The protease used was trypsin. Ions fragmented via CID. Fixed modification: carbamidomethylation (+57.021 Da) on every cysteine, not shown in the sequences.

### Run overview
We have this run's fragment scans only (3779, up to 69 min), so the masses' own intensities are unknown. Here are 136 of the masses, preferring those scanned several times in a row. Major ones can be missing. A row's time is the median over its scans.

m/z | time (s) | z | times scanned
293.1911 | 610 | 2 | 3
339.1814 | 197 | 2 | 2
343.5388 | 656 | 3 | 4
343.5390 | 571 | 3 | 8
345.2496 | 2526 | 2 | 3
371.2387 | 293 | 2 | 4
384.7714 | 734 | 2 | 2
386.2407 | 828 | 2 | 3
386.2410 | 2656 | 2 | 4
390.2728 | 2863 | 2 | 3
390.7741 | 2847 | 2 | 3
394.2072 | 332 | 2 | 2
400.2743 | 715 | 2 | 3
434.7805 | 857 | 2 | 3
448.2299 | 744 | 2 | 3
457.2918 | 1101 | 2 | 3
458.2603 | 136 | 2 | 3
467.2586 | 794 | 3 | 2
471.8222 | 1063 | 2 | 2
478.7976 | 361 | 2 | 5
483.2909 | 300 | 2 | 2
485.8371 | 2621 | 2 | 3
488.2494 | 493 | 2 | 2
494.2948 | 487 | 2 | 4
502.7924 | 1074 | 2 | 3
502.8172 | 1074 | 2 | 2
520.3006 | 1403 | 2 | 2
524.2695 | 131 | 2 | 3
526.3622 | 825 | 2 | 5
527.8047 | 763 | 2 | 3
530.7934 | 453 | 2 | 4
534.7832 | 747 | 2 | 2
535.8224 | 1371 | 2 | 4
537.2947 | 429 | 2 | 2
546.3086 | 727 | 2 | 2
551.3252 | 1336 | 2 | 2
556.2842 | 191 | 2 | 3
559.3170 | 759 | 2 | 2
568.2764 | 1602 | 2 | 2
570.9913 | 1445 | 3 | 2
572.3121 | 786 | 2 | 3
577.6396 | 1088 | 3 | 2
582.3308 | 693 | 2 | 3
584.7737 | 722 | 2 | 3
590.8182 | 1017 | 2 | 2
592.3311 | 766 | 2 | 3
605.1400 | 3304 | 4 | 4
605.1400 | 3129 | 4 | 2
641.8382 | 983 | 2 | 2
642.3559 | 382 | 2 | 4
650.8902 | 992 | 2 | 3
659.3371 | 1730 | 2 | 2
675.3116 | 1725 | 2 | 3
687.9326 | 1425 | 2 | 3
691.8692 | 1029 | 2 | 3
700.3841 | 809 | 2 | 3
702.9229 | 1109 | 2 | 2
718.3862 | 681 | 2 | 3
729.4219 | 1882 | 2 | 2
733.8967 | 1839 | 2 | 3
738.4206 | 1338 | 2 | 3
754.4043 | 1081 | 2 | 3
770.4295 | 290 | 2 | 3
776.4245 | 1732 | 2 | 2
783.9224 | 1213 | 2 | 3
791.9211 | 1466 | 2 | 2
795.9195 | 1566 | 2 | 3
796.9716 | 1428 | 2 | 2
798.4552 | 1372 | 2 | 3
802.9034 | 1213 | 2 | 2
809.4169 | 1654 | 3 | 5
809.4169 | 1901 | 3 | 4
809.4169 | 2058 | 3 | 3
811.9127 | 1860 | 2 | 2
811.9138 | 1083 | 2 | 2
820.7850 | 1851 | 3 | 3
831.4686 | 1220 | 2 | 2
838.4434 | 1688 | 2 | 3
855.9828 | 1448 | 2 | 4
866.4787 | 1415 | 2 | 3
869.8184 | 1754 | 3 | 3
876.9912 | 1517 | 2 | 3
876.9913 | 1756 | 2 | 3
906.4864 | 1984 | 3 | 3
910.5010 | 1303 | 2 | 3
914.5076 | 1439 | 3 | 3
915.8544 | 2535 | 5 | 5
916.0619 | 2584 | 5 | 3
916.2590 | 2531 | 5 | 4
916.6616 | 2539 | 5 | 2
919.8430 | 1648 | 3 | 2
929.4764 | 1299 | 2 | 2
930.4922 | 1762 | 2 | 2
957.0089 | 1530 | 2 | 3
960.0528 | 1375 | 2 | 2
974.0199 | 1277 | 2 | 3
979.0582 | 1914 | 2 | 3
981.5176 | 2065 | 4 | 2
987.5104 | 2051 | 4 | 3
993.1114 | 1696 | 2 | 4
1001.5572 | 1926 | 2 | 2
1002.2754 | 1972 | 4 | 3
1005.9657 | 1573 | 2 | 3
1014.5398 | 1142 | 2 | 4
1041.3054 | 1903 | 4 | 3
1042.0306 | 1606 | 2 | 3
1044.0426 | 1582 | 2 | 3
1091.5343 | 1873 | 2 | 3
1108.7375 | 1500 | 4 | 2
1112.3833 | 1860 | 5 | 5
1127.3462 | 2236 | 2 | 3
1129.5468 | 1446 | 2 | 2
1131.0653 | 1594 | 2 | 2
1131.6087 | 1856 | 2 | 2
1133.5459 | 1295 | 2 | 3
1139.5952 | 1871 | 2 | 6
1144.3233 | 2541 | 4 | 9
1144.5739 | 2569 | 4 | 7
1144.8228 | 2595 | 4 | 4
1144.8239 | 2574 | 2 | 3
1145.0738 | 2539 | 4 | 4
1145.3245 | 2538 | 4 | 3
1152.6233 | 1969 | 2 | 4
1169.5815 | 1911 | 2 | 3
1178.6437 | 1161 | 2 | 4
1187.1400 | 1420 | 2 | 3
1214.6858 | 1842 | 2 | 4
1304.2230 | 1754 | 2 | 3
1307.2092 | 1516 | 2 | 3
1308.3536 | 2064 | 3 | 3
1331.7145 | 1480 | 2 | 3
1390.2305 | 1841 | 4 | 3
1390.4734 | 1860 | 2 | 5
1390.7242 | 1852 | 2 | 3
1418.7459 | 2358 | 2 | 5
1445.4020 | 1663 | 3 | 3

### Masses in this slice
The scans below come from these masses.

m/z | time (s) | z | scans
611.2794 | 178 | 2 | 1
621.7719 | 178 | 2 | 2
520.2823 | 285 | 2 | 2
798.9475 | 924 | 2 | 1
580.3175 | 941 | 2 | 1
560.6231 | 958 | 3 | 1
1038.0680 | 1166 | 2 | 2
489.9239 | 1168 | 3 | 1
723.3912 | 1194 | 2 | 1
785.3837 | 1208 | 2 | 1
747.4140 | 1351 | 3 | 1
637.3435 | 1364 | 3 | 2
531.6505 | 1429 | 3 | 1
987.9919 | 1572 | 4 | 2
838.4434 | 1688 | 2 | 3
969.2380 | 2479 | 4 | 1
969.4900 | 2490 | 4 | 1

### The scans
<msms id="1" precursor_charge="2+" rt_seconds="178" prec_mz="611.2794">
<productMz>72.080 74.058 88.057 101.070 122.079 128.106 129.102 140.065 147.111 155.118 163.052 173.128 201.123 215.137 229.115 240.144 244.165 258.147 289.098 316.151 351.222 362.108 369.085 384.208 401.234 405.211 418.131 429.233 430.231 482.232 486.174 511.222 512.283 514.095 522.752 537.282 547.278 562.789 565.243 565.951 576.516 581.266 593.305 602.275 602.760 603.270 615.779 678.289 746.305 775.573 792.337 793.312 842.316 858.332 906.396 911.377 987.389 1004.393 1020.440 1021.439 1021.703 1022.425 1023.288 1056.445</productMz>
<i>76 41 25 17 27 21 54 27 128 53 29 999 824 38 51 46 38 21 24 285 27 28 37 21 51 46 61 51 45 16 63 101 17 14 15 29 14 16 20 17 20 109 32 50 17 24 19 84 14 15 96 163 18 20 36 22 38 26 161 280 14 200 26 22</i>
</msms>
Peak assignments:
173.128 a2
201.123 b2
316.151 b3
1021.439 y8
793.312 y6
147.111 y1
511.222 y8^2
678.289 y5
72.080 imm V
129.102 y1-18
429.233 b4
602.275 prec-18^2
906.396 y7
1004.393 y8-17
289.098 int(CQ)
258.147 y2-18
101.070 imm Q
602.760 prec-17^2
First choice: TVDLN(+0.98)NCQEK
Estimated probability: 0.85

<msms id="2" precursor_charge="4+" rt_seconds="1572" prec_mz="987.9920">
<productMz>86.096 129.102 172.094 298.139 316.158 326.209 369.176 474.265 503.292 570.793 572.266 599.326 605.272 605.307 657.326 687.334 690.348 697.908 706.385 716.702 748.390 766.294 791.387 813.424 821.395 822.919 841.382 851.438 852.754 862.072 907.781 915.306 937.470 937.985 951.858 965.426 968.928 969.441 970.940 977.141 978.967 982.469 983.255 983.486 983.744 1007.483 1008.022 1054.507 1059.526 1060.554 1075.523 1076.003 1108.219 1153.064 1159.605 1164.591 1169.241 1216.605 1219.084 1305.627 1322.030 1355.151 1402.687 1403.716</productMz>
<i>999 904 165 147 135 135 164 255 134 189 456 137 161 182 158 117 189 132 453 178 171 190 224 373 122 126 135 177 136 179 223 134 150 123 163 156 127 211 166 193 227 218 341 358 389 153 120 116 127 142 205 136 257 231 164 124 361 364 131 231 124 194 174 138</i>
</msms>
Peak assignments: no assignments
First choice: no peptide assigned

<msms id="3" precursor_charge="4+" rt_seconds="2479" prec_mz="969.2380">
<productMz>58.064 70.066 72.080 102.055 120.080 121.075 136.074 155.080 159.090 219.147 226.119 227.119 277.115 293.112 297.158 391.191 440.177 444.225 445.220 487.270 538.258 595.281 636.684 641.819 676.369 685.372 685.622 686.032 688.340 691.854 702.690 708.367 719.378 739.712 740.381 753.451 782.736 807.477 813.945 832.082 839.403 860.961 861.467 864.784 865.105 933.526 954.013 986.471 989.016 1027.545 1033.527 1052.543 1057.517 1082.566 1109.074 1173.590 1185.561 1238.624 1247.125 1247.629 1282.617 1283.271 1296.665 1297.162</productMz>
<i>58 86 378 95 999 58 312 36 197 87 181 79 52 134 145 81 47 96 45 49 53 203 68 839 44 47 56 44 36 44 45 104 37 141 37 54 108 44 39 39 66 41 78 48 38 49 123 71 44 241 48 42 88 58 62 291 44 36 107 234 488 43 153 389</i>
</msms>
Peak assignments:
120.080 imm F
641.819 y12^2
1282.617 y12
1297.162 b21^2 iso1
72.080 imm V
136.074 imm Y
1173.590 b19^2
1027.545 b17^2
1247.629 b20^2 iso1
595.281 y5
159.090 imm W
226.119 int(PGA)
1296.665 b21^2
739.712 b18^3
293.112 int(YE)
954.013 b16^2
782.736 b19^3
1247.125 b20^2
708.367 y6
444.225 int(PGAAF)
102.055 imm E
1057.517 y9
70.066 imm P
391.191 y3
861.467 b15^2 iso1
986.471 y8
839.403 y7
1109.074 b18^2
538.258 y4
277.115 int(EF)
864.784 b21^3
1033.527 b9-18
440.177 int(FYE)
685.372 b17^3
1185.561 y11
860.961 b15^2
155.080 int(PG)
1238.624 b20-17^2
First choice: LEWPKVPSNVRSVVEWFYEFVPGAAFMLGFSER
Estimated probability: 0.90

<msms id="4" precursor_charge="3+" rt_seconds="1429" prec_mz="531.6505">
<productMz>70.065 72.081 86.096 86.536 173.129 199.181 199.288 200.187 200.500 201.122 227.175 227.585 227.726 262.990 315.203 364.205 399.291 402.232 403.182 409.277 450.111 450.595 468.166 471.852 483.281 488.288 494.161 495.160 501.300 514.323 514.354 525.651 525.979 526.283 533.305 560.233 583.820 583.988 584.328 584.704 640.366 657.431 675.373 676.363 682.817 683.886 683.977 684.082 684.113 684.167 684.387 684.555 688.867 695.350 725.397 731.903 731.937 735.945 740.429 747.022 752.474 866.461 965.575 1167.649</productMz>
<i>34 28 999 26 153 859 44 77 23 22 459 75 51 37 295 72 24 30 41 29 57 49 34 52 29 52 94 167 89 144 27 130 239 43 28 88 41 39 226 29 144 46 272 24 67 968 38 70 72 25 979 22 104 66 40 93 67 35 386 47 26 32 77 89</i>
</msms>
Peak assignments:
86.096 imm L/I
683.886 y13^2
199.181 a2
227.175 b2
740.429 y14^2
315.203 y3
675.373 y13-17^2
525.979 prec-17^3
514.323 b5
640.366 y12^2
525.651 prec-18^3
731.903 y14-17^2
501.300 y5
965.575 y9
583.820 y11^2
70.065 imm P
402.232 y4
409.277 b4-18
72.081 imm V
201.122 y2-17
First choice: LLSISNTLHLVSPAK
Estimated probability: 0.99

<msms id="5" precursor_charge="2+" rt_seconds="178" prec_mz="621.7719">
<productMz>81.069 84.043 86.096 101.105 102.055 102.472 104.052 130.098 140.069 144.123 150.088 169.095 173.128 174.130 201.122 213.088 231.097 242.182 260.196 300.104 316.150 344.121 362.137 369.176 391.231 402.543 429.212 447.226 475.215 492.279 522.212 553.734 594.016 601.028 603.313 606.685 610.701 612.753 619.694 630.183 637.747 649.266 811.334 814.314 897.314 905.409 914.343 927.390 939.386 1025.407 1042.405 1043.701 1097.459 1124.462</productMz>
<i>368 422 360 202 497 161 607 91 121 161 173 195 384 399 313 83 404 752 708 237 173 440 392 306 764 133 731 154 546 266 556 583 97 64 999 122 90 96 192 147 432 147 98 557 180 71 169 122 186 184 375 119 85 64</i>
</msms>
Peak assignments:
814.314 y6
84.043 imm Q-17
173.128 a2
1042.405 y8
86.096 imm L/I
201.122 b2
1025.407 y8-17
316.150 b3
927.390 y7
612.753 prec-18^2
1124.462 y9-17
First choice: TVDLNNCQEK and a sodium ion in place of a proton (+21.982 Da), position not fixed by the fragments
Estimated probability: 0.40

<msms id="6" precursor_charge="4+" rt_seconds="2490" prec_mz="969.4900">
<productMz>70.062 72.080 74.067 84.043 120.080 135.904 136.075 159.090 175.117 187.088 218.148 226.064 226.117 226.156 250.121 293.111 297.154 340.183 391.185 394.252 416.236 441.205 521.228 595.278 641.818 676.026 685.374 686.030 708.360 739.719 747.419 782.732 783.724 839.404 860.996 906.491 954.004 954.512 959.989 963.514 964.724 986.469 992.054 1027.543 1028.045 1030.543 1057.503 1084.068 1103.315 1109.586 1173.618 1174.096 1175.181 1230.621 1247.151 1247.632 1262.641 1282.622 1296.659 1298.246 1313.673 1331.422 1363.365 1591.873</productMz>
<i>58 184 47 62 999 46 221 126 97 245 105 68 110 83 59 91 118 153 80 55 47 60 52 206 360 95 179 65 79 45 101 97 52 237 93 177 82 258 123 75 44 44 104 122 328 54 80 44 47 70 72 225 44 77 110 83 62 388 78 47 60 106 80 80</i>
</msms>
Compared with scan 3, the neutral mass is about 1.01 Da heavier. The peaks in common include that scan's y5, y6, y7, y8, y9, y12 and y12^2. Moved by the same mass, divided by the ion's charge: that scan's b16^2 to 954.512, b17^2 to 1028.045, b18^2 to 1109.586, b19^2 to 1174.096, b20^2 to 1247.632.
Peak assignments:
120.080 imm F
1282.622 y12
641.818 y12^2
1028.045 b17^2
954.512 b16^2
839.404 y7
1174.096 b19^2
136.075 imm Y
595.278 y5
72.080 imm V
159.090 imm W
297.154 int(PGAA)
226.117 int(PGA)
747.419 b13^2
175.117 y1
293.111 int(YE)
1247.632 b20^2
226.156 int(PK)
1057.503 y9
708.360 y6
1109.586 b18^2
70.062 imm P
521.228 y4-17
986.469 y8
First choice: LEWPKVPSN(+0.98)VRSVVEWFYEFVPGAAFMLGFSER
Estimated probability: 0.70

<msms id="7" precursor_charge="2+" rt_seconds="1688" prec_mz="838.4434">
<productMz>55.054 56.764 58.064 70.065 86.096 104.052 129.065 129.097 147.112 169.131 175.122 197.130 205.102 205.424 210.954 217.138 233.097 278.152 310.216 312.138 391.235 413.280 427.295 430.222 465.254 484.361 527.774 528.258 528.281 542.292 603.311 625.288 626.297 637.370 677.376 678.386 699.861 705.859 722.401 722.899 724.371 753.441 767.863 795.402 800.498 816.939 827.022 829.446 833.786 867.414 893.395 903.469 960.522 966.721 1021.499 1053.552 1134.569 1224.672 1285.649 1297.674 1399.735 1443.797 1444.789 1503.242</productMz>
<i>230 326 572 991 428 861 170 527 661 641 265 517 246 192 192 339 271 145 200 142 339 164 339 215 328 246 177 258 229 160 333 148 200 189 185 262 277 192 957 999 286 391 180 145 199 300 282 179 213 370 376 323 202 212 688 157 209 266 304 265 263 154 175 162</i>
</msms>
Peak assignments:
722.899 y13^2 iso1
70.065 imm P
722.401 y13^2
104.052 imm M
1021.499 y9
147.112 y1
86.096 imm L/I
391.235 y3
1285.649 b12
724.371 y6
233.097 b2
205.102 a2
1134.569 y10
637.370 b6-18
829.446 prec-18^2
1444.789 y13 iso1
542.292 b5
1443.797 y13
625.288 y5
795.402 y7
278.152 y2
312.138 b3-18
First choice: MTPVLLPEAVPDIMK with a sodium ion in place of a proton (+21.982 Da) (unlocalised)
Estimated probability: 0.90

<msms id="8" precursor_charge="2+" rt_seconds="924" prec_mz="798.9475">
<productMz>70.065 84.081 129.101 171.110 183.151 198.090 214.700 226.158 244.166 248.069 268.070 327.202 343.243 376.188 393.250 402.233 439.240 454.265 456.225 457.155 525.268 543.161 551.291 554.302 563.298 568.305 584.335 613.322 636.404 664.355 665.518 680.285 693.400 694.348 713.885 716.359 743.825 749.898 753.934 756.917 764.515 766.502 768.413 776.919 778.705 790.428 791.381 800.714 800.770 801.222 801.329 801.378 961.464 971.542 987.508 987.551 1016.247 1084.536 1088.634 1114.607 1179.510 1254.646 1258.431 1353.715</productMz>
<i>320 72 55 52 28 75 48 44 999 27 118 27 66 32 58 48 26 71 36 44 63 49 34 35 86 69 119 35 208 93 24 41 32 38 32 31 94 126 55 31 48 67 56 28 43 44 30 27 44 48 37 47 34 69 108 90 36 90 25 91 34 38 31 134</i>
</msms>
Peak assignments:
244.166 y2
70.065 imm P
636.404 y6
1353.715 b13
664.355 y12^2
84.081 imm K-17
454.265 y8-17^2
568.305 b6-18
393.250 int(PPVV)
129.101 y1-18
171.110 b2
764.515 y7
790.428 prec-17^2
1254.646 b12
961.464 b9
713.885 y13^2
248.069 int(SC)
327.202 int(LVN)
First choice: GLVNTTSCKPPVVPK
Estimated probability: 0.90

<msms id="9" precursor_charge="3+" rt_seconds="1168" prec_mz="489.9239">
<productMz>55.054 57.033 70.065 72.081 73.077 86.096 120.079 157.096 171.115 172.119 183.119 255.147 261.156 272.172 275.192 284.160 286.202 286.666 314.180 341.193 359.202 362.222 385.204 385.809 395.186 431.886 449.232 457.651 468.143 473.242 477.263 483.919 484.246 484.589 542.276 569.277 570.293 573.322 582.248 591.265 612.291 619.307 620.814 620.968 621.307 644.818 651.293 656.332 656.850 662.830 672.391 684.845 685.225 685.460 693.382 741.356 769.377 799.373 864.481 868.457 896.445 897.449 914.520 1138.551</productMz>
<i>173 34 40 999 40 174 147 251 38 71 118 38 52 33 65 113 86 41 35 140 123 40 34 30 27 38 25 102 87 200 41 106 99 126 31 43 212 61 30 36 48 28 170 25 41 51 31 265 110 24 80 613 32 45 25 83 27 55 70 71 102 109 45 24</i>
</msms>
Peak assignments:
72.081 imm V
684.845 y13^2
656.332 y12^2
157.096 b2
570.293 y10^2
473.242 y4
86.096 imm L/I
620.814 y11^2
120.079 imm F
341.193 y3-18
359.202 y3
897.449 b9 iso1
483.919 prec-18^3
896.445 b9
484.246 prec-17^3
914.520 y8-17
70.065 imm P
255.147 y2-17
272.172 y2
First choice: VGATGEIFVVNSPR, carrying a sodium ion in place of a proton (+21.982 Da) at an undetermined site
Estimated probability: 0.90

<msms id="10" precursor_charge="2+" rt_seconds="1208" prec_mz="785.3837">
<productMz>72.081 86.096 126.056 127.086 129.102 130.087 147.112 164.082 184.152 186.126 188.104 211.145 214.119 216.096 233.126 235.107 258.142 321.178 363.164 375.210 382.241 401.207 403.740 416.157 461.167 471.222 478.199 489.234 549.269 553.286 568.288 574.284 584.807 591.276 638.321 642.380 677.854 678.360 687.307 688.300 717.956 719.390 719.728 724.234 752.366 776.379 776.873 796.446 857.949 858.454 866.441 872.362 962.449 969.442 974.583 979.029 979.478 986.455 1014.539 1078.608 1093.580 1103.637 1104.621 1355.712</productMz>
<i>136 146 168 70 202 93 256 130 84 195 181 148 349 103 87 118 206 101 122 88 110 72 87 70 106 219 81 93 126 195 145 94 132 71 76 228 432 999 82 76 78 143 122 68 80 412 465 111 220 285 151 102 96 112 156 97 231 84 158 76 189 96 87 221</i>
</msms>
Peak assignments:
776.873 prec-17^2
776.379 prec-18^2
147.112 y1
979.478 y8
258.142 y2-18
129.102 y1-18
188.104 a2
86.096 imm L/I
549.269 y4-18
363.164 b3
461.167 b4-17
216.096 b2
962.449 y8-17
130.087 y1-17
986.455 b9-17
687.307 b6-18
478.199 b4
752.366 y6
688.300 b6-17
638.321 y5
591.276 b5
First choice: QSFDLNLNAQYEK
Estimated probability: 0.99

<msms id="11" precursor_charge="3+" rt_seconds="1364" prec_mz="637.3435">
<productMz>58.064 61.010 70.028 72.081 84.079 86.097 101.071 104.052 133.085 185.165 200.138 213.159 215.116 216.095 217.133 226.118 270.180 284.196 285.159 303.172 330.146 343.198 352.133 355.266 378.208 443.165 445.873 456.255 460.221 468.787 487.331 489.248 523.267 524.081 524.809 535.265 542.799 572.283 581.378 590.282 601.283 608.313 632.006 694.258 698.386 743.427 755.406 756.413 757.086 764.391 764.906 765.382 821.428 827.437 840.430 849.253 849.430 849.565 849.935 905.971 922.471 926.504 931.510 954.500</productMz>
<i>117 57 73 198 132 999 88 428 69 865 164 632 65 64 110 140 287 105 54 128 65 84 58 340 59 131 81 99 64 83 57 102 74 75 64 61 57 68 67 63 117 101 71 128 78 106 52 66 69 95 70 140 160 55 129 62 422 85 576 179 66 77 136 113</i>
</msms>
Peak assignments:
86.097 imm L/I
185.165 a2
213.159 b2
849.935 y16^2 iso1
104.052 imm M
849.430 y16^2
270.180 b3
72.081 imm V
905.971 y17^2
840.430 y16-18^2
954.500 y9
284.196 int(IGI)
456.255 y4
764.391 y14^2
101.071 imm Q
698.386 y6
216.095 int(NT)
460.221 int(TNMI)
378.208 y7^2
755.406 y7
First choice: VIGINTNMIQAGLEAHTK
Estimated probability: 0.80

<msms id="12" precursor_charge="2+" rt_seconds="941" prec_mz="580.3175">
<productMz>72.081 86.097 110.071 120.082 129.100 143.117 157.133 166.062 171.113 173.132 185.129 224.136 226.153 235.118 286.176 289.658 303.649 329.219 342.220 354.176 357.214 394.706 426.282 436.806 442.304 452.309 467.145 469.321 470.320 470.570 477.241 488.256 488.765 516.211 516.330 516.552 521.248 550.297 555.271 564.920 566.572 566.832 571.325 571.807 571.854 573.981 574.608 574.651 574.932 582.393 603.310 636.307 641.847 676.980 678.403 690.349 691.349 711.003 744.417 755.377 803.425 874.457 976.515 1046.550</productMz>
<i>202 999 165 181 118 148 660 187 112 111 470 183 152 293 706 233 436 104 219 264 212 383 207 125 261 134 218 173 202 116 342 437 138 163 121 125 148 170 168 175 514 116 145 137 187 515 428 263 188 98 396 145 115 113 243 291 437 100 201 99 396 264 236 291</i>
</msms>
Peak assignments:
86.097 imm L/I
286.176 b3
157.133 a2
185.129 b2
488.256 y9^2
803.425 y7
603.310 y5
1046.550 y10
690.349 y6
874.457 y8
357.214 b4
571.807 prec-17^2
329.219 a4
First choice: LATALSLNNN(+0.98)K
Estimated probability: 0.50
Close rivals: LATALSLN(+0.98)NNK [0.25]; LATALSLNN(+0.98)NK [0.20]

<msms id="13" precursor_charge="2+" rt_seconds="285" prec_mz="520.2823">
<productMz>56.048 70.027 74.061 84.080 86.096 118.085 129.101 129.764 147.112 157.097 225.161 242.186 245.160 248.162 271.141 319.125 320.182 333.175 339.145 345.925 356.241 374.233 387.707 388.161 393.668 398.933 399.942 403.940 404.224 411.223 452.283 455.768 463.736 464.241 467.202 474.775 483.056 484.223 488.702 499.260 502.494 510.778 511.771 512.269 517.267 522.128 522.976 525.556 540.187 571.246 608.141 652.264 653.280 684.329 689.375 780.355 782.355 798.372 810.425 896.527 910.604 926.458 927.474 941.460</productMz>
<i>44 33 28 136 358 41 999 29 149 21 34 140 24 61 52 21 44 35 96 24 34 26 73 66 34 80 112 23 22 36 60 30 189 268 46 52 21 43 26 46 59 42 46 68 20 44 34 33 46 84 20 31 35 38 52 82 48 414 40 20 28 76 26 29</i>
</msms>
Peak assignments:
129.101 y1-18
798.372 y6
86.096 imm L/I
463.736 y7^2
147.112 y1
242.186 b2
84.080 imm K-17
571.246 y4
780.355 y6-18
926.458 y7
387.707 b6-18^2
388.161 int(NLC)
248.162 y2
452.283 b4-17
511.771 prec-17^2
684.329 y5
411.223 y3
225.161 b2-17
First choice: IKNLCYTK
Estimated probability: 0.99

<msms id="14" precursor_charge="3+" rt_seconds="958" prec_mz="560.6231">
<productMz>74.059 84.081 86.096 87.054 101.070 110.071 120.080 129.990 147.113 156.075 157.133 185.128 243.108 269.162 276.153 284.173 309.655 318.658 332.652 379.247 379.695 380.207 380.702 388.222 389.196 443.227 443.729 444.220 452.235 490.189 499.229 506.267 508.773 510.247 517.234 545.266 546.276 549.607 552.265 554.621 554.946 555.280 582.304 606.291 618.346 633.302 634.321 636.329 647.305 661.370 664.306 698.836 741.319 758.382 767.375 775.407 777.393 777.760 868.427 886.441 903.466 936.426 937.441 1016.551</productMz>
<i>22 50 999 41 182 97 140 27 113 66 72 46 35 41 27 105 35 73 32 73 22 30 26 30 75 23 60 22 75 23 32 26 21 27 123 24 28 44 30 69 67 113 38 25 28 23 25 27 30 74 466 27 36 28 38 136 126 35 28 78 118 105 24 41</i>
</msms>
Peak assignments:
86.096 imm L/I
664.306 b6
101.070 imm Q
120.080 imm F
775.407 y6
777.393 b7
517.234 b5
903.466 y7
147.113 y1
555.280 prec-17^3 iso1
284.173 y2
110.071 imm H
886.441 y7-17
389.196 b7^2
452.235 y7^2
661.370 y5
379.247 y3-18
554.621 prec-18^3
554.946 prec-17^3
443.729 y7-17^2
84.081 imm K-17
1016.551 y8
87.054 imm N
582.304 y9^2
767.375 b13^2
243.108 int(QN)
499.229 b5-18
332.652 b6^2
552.265 b10-17^2
758.382 y6-17
698.836 b12^2
510.247 b9^2
443.227 y7-18^2
633.302 b11-18^2
74.059 imm T
379.695 y6-17^2
444.220 b8-18^2
508.773 y8^2
First choice: SRDASFIQNTYLHK
Estimated probability: 0.99

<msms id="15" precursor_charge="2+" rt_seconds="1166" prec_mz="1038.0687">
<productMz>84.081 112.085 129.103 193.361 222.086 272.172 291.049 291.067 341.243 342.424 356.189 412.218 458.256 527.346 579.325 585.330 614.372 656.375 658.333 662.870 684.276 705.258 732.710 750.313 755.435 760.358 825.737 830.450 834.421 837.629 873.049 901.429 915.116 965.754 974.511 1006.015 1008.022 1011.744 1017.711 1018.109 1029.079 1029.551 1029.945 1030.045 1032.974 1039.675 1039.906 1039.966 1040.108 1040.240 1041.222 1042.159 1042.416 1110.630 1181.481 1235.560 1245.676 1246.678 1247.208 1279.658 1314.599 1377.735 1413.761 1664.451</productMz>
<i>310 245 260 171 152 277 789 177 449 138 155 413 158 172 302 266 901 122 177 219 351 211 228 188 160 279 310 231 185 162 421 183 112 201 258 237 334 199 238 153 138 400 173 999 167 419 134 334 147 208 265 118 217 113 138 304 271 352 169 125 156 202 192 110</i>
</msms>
Peak assignments:
614.372 y5
1029.551 prec-17^2
1246.678 b12 iso1
84.081 imm K-17
272.172 y2
1245.676 b12
585.330 b6
830.450 y7
1377.735 y12
527.346 y4
1029.079 prec-18^2
First choice: KTGGLQLVVYADTDSVRPR
Estimated probability: 0.90

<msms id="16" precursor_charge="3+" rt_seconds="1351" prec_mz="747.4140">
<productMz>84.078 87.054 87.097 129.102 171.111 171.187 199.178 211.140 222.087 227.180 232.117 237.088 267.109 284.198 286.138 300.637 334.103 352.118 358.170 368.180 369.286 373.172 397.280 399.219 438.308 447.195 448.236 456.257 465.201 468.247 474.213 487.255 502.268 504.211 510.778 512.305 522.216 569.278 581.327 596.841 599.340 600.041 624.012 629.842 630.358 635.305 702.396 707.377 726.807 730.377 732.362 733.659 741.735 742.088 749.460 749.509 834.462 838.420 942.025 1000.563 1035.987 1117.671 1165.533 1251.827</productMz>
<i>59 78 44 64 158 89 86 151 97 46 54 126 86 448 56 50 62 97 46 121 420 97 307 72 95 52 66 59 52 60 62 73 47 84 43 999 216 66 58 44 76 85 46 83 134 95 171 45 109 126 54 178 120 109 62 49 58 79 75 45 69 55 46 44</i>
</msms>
Peak assignments:
741.735 prec-17^3
629.842 b11^2
838.420 b7
87.054 a1
942.025 y17^2
129.102 y1-18
468.247 b8^2
456.257 y8^2
358.170 b3
707.377 b13-17^2
596.841 y11^2
First choice: NKDMHVIPLPLATVHEALNK
Estimated probability: 0.90

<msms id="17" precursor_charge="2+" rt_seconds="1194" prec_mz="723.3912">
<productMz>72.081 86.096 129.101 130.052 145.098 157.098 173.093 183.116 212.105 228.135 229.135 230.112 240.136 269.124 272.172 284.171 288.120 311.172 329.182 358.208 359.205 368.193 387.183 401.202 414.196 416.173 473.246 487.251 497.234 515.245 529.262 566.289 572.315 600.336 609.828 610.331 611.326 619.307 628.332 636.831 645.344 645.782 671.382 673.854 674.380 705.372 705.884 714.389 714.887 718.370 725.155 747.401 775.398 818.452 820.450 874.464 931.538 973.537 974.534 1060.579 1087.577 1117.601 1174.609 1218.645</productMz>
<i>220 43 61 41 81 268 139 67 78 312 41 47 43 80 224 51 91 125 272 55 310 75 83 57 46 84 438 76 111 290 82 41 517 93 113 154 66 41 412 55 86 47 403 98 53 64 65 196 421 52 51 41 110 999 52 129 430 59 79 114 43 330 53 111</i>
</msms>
Against scan 9, the neutral mass is about 21.98 Da lighter. Shared peaks include that scan's b2, y2, y3 and y4. Moved by the same mass, divided by the ion's charge: scan 9's b9 to 874.464, y11^2 to 609.828, y12^2 to 645.344, y13^2 to 673.854.
Peak assignments:
818.452 y7
572.315 y5
473.246 y4
931.538 y8
628.332 b7
671.382 y6
1117.601 y10
228.135 b3
359.205 y3
515.245 b6
329.182 b4
157.098 b2
272.172 y2
72.081 imm V
714.389 prec-18^2
610.331 y11^2 iso1
173.093 int(AT)
874.464 b9
311.172 b4-18
1060.579 y9
609.828 y11^2
497.234 b6-18
1218.645 y11
775.398 b8
673.854 y13^2
600.336 a7
288.120 int(TGE)
645.344 y12^2
145.098 int(AT-28)
212.105 int(GAT-18)
487.251 a6
368.193 b5-18
129.101 a2
973.537 b10
401.202 int(TGEI)
636.831 y12-17^2
1174.609 b12
230.112 int(GAT)
1087.577 b11
86.096 imm L/I
747.401 a8
First choice: VGATGEIFVVNSPR
Estimated probability: 0.99

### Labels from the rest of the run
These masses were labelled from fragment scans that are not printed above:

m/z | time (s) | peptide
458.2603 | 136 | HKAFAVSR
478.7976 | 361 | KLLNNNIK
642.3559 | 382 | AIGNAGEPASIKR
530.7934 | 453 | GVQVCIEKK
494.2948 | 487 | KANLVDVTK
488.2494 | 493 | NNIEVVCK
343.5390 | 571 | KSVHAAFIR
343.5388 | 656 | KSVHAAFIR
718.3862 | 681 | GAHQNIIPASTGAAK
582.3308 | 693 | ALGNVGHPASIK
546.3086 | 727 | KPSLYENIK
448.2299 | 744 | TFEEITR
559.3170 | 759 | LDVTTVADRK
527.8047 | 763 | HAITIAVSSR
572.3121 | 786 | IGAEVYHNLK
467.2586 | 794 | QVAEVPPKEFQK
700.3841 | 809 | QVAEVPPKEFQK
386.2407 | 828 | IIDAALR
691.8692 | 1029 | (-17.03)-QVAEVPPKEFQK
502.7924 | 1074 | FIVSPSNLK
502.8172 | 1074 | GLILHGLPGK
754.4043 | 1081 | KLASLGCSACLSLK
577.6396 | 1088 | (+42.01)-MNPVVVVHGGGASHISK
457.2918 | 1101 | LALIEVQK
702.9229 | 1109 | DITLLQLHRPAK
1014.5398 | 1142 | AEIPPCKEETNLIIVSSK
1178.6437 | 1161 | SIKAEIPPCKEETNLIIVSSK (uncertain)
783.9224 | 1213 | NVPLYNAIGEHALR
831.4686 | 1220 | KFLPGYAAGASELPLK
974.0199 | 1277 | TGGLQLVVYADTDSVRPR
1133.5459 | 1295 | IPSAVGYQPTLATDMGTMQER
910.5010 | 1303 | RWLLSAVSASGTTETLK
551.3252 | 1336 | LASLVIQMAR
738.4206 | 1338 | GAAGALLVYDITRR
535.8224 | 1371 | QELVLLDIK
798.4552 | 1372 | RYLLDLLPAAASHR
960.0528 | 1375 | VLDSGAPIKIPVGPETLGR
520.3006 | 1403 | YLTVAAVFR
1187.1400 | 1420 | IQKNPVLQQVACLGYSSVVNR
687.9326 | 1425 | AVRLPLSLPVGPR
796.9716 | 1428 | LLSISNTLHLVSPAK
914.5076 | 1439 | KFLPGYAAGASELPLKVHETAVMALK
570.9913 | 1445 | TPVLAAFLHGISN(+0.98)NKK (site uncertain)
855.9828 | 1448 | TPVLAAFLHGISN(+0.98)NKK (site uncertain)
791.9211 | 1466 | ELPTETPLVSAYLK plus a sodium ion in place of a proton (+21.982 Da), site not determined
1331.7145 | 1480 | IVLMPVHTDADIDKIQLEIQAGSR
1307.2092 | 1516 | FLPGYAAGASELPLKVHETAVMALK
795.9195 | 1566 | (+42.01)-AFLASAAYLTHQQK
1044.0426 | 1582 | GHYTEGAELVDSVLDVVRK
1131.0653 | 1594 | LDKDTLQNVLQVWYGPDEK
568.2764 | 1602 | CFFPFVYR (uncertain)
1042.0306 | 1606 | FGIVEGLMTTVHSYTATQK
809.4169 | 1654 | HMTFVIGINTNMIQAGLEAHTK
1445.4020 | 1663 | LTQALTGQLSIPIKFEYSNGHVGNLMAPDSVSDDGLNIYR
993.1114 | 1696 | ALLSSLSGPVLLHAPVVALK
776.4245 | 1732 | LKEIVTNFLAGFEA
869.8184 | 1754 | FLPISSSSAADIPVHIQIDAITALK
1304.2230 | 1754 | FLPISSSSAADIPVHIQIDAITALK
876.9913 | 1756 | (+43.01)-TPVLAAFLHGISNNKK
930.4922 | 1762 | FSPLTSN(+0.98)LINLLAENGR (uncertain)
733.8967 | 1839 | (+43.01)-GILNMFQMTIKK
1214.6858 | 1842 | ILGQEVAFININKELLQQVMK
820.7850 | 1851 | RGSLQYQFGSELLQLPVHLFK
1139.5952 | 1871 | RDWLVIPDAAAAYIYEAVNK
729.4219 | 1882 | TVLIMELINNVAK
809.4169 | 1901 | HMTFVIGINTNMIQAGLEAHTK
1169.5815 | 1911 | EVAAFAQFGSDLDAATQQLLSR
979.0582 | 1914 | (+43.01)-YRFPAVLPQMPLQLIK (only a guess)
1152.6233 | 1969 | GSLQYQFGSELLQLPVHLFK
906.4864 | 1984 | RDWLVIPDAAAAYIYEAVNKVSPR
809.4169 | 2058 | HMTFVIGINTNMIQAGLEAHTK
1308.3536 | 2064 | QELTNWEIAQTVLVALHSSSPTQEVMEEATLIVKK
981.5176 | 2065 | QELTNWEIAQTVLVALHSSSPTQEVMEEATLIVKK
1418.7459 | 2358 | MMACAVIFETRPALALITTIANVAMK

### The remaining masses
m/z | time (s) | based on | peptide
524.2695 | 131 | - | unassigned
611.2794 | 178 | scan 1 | TVDLN(+0.98)NCQEK
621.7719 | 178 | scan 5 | TVDLNNCQEK with a sodium ion in place of a proton (+21.982 Da) (unlocalised) (only a guess)
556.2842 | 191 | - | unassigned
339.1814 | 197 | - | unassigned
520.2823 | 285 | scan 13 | IKNLCYTK
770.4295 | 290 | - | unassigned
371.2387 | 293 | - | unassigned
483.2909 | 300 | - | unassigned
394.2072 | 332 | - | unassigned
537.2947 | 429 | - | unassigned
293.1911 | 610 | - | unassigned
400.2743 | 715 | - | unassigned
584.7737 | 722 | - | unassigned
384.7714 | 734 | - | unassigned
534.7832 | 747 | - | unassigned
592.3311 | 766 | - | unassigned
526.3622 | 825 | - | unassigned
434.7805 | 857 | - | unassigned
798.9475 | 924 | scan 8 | GLVNTTSCKPPVVPK
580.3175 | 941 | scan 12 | LATALSLNNN(+0.98)K (site uncertain)
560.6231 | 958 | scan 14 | SRDASFIQNTYLHK
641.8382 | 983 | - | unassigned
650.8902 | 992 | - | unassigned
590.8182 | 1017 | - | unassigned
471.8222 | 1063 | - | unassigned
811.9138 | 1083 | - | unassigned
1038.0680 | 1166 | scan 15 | KTGGLQLVVYADTDSVRPR
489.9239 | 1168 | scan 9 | VGATGEIFVVNSPR plus a sodium ion in place of a proton (+21.982 Da), site not determined
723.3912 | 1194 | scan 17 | VGATGEIFVVNSPR
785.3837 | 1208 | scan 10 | QSFDLNLNAQYEK
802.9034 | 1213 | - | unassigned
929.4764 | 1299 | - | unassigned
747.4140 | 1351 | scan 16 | NKDMHVIPLPLATVHEALNK
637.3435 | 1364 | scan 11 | VIGINTNMIQAGLEAHTK (uncertain)
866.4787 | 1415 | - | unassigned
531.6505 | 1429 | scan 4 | LLSISNTLHLVSPAK
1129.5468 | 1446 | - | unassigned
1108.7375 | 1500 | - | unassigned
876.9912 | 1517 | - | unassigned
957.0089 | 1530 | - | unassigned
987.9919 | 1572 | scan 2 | unassigned
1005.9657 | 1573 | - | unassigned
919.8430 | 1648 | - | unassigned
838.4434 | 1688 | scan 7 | MTPVLLPEAVPDIMK with a sodium ion in place of a proton (+21.982 Da); the site is not settled
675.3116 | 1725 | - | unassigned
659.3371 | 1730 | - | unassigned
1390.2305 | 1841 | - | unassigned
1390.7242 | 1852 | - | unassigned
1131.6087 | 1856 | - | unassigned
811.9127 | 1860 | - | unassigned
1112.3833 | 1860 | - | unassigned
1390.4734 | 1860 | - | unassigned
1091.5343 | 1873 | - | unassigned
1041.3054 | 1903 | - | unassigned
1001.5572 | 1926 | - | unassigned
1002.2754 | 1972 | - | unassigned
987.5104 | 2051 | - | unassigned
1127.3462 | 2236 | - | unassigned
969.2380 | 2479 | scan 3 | LEWPKVPSNVRSVVEWFYEFVPGAAFMLGFSER
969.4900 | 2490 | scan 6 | LEWPKVPSN(+0.98)VRSVVEWFYEFVPGAAFMLGFSER (uncertain)
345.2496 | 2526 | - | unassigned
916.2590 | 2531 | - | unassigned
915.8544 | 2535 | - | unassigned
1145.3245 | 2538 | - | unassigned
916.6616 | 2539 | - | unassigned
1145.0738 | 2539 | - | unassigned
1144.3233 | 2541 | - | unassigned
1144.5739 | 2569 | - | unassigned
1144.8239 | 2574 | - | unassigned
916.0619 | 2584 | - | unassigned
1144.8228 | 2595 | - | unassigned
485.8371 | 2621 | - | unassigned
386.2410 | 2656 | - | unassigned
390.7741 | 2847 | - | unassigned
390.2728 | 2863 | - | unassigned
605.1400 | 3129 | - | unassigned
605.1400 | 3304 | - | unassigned